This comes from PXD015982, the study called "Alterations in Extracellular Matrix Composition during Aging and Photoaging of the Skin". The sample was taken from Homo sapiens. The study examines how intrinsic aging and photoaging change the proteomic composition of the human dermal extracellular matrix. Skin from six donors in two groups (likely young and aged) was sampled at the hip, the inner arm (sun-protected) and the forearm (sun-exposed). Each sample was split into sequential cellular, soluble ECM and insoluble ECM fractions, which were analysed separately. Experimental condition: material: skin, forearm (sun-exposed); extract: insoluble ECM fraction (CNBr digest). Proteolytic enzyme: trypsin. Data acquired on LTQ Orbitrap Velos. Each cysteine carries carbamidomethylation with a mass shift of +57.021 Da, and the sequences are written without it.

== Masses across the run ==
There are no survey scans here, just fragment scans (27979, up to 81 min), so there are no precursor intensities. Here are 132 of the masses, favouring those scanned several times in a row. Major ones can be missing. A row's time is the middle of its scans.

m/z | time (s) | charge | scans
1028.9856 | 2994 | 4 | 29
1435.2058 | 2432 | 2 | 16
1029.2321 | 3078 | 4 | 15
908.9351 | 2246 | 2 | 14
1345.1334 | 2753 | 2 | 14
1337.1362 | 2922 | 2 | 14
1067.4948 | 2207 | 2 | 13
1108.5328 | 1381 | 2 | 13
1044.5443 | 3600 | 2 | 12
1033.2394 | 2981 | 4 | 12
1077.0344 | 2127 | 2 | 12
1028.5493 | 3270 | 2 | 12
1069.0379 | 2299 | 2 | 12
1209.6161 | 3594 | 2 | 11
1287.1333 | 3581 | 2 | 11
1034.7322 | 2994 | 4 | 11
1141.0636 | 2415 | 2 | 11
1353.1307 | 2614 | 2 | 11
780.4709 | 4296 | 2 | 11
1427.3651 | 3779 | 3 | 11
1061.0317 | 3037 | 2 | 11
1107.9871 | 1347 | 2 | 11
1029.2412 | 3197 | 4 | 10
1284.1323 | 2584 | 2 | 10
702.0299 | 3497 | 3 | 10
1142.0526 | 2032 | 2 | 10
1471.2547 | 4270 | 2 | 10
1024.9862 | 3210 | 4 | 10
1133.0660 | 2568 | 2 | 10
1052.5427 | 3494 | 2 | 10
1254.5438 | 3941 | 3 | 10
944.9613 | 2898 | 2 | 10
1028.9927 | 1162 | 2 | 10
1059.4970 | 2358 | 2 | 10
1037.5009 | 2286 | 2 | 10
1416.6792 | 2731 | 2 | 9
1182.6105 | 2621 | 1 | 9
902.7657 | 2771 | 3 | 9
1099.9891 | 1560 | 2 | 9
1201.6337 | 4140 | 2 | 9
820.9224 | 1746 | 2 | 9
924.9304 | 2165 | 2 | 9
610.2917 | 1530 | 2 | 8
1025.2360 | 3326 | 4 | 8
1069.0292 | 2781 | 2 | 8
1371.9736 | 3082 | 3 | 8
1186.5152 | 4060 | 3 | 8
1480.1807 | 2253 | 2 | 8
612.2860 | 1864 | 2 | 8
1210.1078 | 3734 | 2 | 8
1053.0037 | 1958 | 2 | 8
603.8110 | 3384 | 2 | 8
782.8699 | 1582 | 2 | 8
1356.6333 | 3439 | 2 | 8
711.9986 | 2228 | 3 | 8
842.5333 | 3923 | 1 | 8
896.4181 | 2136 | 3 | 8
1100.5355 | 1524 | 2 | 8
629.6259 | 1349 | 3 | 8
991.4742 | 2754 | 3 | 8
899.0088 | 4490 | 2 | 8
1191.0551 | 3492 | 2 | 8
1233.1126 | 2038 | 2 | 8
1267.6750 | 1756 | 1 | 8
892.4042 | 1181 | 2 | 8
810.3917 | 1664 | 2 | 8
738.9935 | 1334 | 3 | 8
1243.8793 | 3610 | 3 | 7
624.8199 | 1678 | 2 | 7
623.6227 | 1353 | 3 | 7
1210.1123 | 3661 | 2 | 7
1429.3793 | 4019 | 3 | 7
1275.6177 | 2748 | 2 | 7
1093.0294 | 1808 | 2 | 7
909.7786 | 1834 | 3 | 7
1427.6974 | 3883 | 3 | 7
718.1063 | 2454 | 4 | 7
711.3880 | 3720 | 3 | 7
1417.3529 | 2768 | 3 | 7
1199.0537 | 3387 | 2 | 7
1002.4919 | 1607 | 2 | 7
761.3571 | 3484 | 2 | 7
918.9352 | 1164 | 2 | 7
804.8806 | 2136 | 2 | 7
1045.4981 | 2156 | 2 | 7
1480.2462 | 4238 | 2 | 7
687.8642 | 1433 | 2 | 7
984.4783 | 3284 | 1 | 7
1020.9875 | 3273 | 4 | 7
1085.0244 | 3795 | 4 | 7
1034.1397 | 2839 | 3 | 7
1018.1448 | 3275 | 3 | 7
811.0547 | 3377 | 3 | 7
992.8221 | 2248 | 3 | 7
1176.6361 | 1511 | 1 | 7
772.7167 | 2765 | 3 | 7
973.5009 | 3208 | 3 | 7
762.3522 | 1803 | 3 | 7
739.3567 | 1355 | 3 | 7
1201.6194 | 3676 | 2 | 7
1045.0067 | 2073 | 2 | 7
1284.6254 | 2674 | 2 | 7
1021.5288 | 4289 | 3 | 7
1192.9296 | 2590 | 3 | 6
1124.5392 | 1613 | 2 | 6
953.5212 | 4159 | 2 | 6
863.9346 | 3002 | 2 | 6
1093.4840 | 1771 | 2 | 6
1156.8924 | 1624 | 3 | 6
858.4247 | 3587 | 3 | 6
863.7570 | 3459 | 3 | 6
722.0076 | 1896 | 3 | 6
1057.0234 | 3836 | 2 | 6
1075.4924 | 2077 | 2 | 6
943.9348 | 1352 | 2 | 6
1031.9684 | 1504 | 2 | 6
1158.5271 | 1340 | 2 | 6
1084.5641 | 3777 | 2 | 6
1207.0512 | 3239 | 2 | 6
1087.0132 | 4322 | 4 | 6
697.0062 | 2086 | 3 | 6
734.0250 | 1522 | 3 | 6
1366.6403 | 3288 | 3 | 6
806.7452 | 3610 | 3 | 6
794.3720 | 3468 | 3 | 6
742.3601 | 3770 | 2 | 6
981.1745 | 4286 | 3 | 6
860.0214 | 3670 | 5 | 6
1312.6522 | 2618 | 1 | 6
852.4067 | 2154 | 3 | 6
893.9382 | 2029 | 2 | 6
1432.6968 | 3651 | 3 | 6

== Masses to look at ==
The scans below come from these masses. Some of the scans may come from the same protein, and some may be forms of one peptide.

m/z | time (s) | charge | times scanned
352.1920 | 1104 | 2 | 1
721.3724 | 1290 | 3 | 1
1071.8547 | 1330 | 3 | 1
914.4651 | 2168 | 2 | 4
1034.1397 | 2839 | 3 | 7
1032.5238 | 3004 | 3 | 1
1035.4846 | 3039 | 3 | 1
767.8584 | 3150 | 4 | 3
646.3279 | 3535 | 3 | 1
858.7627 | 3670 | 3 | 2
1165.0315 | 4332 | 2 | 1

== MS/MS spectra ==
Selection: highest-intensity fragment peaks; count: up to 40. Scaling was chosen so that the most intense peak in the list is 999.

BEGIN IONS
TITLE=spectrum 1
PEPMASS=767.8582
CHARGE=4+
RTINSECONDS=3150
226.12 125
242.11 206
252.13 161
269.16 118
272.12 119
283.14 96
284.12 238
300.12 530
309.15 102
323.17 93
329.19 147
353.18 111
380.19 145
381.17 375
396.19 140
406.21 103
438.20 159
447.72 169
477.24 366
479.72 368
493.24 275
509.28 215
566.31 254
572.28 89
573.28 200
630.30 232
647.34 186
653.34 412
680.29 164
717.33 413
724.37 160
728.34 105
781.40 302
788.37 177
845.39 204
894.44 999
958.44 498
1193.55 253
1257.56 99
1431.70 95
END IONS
Sequence: no confident match

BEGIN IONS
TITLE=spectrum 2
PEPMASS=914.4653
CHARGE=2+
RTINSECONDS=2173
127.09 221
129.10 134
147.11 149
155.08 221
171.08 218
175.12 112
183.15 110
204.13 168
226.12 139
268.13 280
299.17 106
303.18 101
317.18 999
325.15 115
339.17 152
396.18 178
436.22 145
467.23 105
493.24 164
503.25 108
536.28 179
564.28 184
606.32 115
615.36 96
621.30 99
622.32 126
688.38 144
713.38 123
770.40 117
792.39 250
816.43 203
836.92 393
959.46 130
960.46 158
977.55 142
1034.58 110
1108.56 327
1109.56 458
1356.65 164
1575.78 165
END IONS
Sequence: VGPP(+15.99)GPAGAP(+15.99)GPAGPLGEP(+15.99)GK, probability 30%
From: Collagen alpha-2(V) chain (COL5A2, P05997), if the peptide is right
Identified fragments: y1 +K at 147.11; y2 +G at 204.13; y3 +P(+15.99) at 317.18; y5 +GE at 503.25; y7 +PL at 713.38; y8 +G at 770.40; y12 at 1108.56; y3-H2O at 299.17; a2 at 129.10; int. GPA at 226.12; int. GPP(+15.99) at 268.13; int. GPP(+15.99)G at 325.15; int. P(+15.99)GPA at 339.17; int. PP(+15.99)GPA at 436.22; int. P(+15.99)GPAGA at 467.23; int. PP(+15.99)GPAG at 493.24

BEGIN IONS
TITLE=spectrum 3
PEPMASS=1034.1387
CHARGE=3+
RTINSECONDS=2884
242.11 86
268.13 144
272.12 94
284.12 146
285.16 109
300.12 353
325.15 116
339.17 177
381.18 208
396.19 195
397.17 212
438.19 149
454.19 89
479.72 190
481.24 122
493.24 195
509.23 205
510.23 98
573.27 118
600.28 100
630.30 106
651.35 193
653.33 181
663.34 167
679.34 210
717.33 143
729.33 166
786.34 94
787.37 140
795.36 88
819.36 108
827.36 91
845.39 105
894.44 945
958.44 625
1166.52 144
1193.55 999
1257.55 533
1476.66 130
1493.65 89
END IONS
Sequence: GLP(+15.99)GP(+15.99)PGAP(+15.99)GPQGFQGPPGEP(+15.99)GEP(+15.99)GASGP(+15.99)MGPR, probability 10% / GLP(+15.99)GPPGAP(+15.99)GPQGFQGP(+15.99)PGEP(+15.99)GEP(+15.99)GASGP(+15.99)MGPR, probability 10% / GLP(+15.99)GP(+15.99)PGAPGPQGFQGPP(+15.99)GEP(+15.99)GEP(+15.99)GASGP(+15.99)MGPR, probability 5% / GLP(+15.99)GPP(+15.99)GAPGPQGFQGP(+15.99)PGEP(+15.99)GEP(+15.99)GASGP(+15.99)MGPR, probability 5%
The doubt is over which residue is modified.
From: Collagen alpha-1(I) chain (COL1A1, P02452), if the peptide is right
Identified fragments (top candidate): y6 at 630.30; y7 +S at 717.33; y9 +GA at 845.39; y10 +P(+15.99) at 958.44; y10^2+ at 479.72; y13 +P(+15.99)GE at 1257.55; y17^2+ at 819.36; b8 at 679.34; a8 at 651.35; int. GAP(+15.99) at 242.11; int. GP(+15.99)P at 268.13; int. P(+15.99)GP(+15.99) at 284.12; int. GEP(+15.99) at 300.12; int. GP(+15.99)PG at 325.15; int. P(+15.99)PGA at 339.17; int. P(+15.99)GP(+15.99)P at 381.18; int. P(+15.99)GPQ at 396.19; int. PGEP(+15.99) at 397.17; int. PGEP(+15.99)G at 454.19; int. PGAP(+15.99)GP at 493.24; int. P(+15.99)GP(+15.99)PGA at 509.23; int. P(+15.99)GPQGF at 600.28

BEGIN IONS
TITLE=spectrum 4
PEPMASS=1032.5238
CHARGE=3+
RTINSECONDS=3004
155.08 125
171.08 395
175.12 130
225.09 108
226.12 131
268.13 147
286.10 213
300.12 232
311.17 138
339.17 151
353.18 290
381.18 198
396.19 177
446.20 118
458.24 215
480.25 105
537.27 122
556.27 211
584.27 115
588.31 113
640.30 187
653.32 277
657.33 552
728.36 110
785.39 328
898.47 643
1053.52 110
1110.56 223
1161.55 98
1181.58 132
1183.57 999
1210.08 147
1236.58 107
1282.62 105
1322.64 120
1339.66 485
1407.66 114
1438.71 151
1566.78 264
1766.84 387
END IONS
Sequence: SLYSLGGARSISFNVASGSGWAGGYGFGRGR as its M+1 isotope, probability 60% / PFAAHCIGYPVVTLGFGFKSYVSYKMR, probability 5%
The fragments do not clearly separate these candidates.
From: Keratin, type II cytoskeletal 73 (KRT73, Q86Y46) (or a close relative), if the peptide is right
Identified fragments (top candidate): y1 +R at 175.12; y11 at 1183.57; y27^2+ at 1322.64; y29-H2O^2+ at 1438.71; b12-NH3^2+ at 588.31

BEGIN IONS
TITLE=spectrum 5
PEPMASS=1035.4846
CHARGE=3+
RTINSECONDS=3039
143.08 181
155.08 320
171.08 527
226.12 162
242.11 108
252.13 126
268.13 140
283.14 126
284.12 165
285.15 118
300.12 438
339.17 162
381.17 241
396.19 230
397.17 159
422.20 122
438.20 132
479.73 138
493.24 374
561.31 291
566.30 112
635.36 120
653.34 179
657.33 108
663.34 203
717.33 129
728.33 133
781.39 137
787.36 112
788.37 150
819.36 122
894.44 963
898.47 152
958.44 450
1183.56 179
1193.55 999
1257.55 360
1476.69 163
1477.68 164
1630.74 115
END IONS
Sequence: SERSGRDTPASVDSIPLEWDHDYDLSR as its M+1 isotope, probability 45% / ALTVPELTQQMFDSKNMMAACDPRHGR, probability 10%
The fragments do not clearly separate these candidates.
From: Nesprin-1 (SYNE1, Q8NF91), if the peptide is right
Identified fragments (top candidate): y5 at 653.34; b7 at 788.37

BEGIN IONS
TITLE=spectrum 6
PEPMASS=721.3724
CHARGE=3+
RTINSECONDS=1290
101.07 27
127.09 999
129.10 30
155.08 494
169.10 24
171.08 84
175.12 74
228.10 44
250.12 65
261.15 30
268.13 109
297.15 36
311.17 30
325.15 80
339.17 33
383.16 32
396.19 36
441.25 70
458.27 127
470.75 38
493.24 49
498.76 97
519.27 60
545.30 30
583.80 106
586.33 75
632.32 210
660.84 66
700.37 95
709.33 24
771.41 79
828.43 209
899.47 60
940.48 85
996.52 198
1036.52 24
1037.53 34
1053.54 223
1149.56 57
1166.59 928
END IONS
Sequence: unassigned

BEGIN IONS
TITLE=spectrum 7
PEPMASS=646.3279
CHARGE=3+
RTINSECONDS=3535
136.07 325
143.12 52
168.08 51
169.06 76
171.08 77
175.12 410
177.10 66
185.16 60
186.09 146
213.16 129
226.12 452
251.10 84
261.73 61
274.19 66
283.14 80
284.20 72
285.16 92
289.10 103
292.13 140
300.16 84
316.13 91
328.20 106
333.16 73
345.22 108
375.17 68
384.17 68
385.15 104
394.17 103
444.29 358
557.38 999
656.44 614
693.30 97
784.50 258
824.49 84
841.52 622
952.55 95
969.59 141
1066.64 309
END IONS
Sequence: QGFSYQCPQGQVIVAVR, probability 99%
From: Dermatopontin (DPT, Q07507)
Identified fragments: y1 +R at 175.12; y2 +V at 274.19; y3 +A at 345.22; y4 +V at 444.29; y5 +I at 557.38; y6 +V at 656.44; y7 +Q at 784.50; y8 +G at 841.52; y9 +Q at 969.59; y10 +P at 1066.64; b2 +QG at 186.09; b3 +F at 333.16; y3-NH3 at 328.20; y8-NH3 at 824.49; y9-NH3 at 952.55; b2-H2O at 168.08; b2-NH3 at 169.06; b3-NH3 at 316.13; b6-H2O at 693.30; int. VI-CO at 185.16; int. VI at 213.16; int. PQ at 226.12; int. SY at 251.10; int. PQG at 283.14; int. IVA at 284.20; int. GQV at 285.16; int. QC at 289.10; int. YQ at 292.13; imm. Y at 136.07

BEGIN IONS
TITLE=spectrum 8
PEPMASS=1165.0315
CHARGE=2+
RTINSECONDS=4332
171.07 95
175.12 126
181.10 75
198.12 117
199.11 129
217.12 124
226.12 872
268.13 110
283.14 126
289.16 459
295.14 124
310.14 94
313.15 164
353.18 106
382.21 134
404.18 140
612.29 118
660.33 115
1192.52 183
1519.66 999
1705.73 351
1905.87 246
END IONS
Sequence: PTPQSLGEPTECWWEEINR, probability 90%
From: Dermatopontin (DPT, Q07507)
Identified fragments: y1 +R at 175.12; y2 +N at 289.16; y5 +EEI at 660.33; y8 +CWW at 1192.52; y11 +PTE at 1519.66; y13 +GE at 1705.73; y15 +SL at 1905.87; b2 +PT at 199.11; b2-H2O at 181.10; int. PQ-CO at 198.12; int. PQ at 226.12; int. PQS-H2O at 295.14; int. PQS at 313.15

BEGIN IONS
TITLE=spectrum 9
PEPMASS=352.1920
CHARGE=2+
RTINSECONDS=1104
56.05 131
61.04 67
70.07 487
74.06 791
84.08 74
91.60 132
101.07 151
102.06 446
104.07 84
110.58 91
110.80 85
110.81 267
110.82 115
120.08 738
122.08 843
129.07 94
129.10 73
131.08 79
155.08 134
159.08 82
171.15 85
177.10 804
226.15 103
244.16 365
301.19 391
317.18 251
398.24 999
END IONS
Sequence: TGFPGPK, probability 90%
From: Collagen alpha-1(V) chain (COL5A1, P20908)
Identified fragments: y2 +PK at 244.16; y3 +G at 301.19; y4 +P at 398.24; b2 +TG at 159.08; y1-H2O at 129.10; y2-H2O at 226.15; a1 at 74.06; a2 at 131.08; int. PG at 155.08; imm. P at 70.07; imm. K-NH3 at 84.08; imm. F at 120.08

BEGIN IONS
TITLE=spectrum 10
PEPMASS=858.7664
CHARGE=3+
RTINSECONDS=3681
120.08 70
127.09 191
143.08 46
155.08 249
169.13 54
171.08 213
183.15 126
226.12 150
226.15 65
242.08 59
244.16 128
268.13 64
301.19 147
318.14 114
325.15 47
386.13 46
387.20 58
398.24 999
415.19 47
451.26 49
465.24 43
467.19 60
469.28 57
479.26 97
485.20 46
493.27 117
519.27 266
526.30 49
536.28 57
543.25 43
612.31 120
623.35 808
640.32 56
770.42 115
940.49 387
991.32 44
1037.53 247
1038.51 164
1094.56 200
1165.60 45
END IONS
Sequence: MKMPTFSTP(+15.99)GAKGEGPDVHMTLPK as its M+1 isotope, probability 45% / M(+15.99)KMPTFSTPGAKGEGPDVHMTLPK as its M+1 isotope, probability 5% / MKM(+15.99)PTFSTPGAKGEGPDVHMTLPK as its M+1 isotope, probability 5%
The doubt is over which residue is modified.
From: Neuroblast differentiation-associated protein AHNAK (AHNAK, Q09666), if the peptide is right
Identified fragments (top candidate): y2 +PK at 244.16; y8 at 940.49; y9^2+ +P at 519.27; y10 +G at 1094.56; y11^2+ +E at 612.31; y2-H2O at 226.15; imm. F at 120.08

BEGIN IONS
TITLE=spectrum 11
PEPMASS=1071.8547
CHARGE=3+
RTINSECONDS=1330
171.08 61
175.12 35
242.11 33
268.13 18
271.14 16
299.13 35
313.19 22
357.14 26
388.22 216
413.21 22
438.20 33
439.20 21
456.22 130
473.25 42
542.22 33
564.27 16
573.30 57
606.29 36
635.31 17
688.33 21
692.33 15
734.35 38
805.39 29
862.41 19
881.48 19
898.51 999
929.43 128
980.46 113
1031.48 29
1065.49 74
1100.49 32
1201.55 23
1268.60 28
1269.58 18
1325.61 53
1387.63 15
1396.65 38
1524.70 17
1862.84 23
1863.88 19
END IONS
Sequence: GEPGPGGRPGFPGTPGMQ(+0.98)GPPGERGLPGEKGER, probability 50% / GEPGPGGRPGFPGTPGMQGPPGERGLPGEKGER as its M+1 isotope, probability 10%
The extra dalton could be deamidation or an isotope peak.
From: Collagen alpha-1(XII) chain (COL12A1, Q99715), if the peptide is right
Identified fragments (top candidate): y1 +R at 175.12; b5 at 438.20; b9 at 805.39; b10 +G at 862.41

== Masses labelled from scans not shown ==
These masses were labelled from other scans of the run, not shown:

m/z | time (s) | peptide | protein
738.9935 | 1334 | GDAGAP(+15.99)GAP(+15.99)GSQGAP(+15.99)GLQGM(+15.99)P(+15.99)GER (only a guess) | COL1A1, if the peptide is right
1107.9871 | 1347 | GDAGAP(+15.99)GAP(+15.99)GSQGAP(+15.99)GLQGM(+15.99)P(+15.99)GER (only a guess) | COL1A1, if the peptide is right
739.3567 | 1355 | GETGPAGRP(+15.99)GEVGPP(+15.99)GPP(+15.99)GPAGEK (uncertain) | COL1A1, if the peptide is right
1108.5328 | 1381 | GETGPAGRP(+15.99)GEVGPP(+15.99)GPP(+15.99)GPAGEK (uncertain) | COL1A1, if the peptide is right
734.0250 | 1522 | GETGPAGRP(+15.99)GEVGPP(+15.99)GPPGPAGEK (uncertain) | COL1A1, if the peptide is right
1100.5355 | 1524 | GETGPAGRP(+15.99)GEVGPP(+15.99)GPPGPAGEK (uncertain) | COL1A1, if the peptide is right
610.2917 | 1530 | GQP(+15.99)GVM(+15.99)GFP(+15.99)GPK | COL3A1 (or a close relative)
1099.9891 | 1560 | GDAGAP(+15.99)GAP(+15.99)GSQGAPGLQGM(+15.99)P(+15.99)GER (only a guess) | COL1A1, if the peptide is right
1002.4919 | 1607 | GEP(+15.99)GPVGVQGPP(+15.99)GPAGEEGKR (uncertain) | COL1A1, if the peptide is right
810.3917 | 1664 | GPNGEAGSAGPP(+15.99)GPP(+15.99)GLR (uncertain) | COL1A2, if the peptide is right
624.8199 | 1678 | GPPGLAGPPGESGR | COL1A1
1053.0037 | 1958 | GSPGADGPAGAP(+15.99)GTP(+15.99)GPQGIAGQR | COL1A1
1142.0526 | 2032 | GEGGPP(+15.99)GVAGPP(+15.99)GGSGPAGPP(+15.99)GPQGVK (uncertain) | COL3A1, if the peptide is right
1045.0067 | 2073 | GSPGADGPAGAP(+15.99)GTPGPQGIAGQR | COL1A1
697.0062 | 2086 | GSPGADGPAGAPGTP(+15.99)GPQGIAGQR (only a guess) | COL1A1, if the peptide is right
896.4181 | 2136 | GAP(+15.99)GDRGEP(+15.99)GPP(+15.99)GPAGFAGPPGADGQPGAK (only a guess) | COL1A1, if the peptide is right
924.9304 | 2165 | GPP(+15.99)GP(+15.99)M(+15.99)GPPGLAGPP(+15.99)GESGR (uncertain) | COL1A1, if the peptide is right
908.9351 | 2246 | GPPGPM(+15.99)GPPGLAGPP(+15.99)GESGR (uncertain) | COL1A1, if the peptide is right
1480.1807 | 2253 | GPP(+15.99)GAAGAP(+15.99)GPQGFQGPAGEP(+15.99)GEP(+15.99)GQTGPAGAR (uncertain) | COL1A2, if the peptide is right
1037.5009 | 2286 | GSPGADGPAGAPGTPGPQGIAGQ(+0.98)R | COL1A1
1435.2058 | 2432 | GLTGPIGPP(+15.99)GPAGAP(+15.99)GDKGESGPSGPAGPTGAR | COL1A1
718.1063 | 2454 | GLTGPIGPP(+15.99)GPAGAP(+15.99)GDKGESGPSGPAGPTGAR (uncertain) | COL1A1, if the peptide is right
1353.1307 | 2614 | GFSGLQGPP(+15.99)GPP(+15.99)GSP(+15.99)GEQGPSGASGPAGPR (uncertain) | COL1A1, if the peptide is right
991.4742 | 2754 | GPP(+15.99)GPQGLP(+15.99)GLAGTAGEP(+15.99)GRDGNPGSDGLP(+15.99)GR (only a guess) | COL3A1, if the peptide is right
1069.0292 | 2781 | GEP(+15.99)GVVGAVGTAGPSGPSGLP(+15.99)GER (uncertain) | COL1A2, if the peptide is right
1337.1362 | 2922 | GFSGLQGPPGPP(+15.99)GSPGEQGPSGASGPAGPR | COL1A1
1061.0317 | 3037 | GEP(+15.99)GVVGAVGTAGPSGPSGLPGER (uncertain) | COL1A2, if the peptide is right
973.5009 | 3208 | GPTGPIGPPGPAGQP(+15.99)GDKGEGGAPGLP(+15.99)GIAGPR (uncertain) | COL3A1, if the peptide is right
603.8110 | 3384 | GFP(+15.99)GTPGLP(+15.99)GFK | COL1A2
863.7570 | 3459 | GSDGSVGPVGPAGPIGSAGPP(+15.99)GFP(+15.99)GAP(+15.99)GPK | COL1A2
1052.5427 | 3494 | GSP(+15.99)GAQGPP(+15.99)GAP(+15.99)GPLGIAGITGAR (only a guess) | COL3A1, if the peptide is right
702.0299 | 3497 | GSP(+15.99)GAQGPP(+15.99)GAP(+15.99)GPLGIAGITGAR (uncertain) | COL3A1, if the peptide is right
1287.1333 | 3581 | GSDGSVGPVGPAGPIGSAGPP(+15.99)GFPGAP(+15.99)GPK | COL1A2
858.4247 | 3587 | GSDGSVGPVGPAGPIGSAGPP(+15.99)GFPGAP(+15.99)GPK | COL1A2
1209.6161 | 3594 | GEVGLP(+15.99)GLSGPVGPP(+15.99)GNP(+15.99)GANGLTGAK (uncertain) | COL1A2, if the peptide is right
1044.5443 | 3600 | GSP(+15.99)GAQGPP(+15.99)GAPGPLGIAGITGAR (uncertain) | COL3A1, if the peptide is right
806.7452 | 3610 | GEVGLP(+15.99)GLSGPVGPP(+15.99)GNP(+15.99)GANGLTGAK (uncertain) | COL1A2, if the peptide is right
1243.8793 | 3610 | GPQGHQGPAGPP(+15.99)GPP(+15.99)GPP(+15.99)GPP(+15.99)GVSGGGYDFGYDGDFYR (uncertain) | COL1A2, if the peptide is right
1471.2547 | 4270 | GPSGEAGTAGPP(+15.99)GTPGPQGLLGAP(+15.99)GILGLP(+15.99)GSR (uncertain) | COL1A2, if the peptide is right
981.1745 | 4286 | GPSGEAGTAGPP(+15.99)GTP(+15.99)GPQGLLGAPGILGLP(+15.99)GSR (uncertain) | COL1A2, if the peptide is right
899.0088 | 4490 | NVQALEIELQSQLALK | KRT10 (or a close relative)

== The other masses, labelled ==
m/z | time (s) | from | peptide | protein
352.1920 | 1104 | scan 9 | TGFPGPK | COL5A1
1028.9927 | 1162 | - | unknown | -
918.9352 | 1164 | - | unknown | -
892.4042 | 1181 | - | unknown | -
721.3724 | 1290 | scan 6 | unknown | -
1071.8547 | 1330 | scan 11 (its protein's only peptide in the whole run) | GEPGPGGRPGFPGTPGMQ(+0.98)GPPGERGLPGEKGER (uncertain) | COL12A1, if the peptide is right (rests on one peptide)
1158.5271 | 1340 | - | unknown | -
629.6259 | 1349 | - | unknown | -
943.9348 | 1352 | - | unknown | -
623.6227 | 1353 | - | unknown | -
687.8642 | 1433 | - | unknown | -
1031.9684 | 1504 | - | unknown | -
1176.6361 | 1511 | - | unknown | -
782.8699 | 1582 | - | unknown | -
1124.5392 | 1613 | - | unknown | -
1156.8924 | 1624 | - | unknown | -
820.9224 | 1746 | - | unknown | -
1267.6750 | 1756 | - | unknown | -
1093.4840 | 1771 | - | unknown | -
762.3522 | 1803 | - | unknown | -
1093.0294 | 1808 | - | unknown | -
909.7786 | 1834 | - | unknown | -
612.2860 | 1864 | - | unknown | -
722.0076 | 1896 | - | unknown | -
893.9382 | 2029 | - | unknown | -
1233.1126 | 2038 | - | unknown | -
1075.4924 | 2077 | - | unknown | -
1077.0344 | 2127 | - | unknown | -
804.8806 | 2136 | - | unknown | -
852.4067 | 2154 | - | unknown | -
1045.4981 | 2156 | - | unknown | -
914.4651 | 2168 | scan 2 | VGPP(+15.99)GPAGAP(+15.99)GPAGPLGEP(+15.99)GK (only a guess) | COL5A2, if the peptide is right
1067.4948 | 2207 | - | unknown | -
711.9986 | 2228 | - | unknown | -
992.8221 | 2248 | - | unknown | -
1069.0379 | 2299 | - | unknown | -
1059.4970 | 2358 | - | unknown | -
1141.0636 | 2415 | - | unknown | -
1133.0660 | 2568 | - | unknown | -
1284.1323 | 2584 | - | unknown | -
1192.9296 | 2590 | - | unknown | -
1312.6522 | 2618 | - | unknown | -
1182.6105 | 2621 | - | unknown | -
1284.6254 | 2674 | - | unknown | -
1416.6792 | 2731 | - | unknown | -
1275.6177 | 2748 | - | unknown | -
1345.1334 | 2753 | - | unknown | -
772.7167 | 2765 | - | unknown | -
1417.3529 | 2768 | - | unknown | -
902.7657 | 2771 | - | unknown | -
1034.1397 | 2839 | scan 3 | GLP(+15.99)GP(+15.99)PGAP(+15.99)GPQGFQGPPGEP(+15.99)GEP(+15.99)GASGP(+15.99)MGPR (only a guess) | COL1A1, if the peptide is right
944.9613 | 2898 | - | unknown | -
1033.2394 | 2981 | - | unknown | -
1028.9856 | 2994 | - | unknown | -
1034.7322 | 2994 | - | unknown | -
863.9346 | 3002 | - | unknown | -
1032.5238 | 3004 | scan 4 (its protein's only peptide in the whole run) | SLYSLGGARSISFNVASGSGWAGGYGFGRGR as its M+1 isotope (uncertain) | KRT73 (or a close relative), if the peptide is right (rests on one peptide)
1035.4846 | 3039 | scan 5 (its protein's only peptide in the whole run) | SERSGRDTPASVDSIPLEWDHDYDLSR as its M+1 isotope (only a guess) | SYNE1, if the peptide is right (rests on one peptide)
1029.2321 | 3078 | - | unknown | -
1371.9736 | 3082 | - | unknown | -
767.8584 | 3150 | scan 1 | unknown | -
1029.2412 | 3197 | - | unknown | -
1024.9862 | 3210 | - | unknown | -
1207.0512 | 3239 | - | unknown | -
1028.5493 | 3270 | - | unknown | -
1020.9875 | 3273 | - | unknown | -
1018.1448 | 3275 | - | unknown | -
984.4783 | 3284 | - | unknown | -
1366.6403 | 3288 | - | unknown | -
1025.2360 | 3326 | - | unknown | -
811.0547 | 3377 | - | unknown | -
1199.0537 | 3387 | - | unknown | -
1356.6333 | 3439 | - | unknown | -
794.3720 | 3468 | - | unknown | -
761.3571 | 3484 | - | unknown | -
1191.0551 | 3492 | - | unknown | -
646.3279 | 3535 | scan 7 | QGFSYQCPQGQVIVAVR | DPT
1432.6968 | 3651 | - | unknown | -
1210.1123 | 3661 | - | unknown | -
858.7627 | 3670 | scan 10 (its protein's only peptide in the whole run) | MKMPTFSTP(+15.99)GAKGEGPDVHMTLPK as its M+1 isotope (only a guess) | AHNAK, if the peptide is right (rests on one peptide)
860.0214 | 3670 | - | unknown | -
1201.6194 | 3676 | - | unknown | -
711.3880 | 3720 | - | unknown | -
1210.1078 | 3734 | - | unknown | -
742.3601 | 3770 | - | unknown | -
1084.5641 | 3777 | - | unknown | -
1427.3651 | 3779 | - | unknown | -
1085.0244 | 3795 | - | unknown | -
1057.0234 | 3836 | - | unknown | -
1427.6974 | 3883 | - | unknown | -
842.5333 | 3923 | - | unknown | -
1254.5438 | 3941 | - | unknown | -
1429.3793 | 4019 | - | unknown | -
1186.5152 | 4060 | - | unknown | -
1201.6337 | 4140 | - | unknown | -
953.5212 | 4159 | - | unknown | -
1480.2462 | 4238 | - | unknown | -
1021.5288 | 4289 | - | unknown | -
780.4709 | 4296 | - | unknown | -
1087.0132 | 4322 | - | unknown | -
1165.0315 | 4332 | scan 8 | PTPQSLGEPTECWWEEINR | DPT

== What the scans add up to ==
- Scans 7 and 8: 2 peptides of Dermatopontin (DPT, Q07507). These scans cover residues 44-60 and 79-97 of its 201 residues.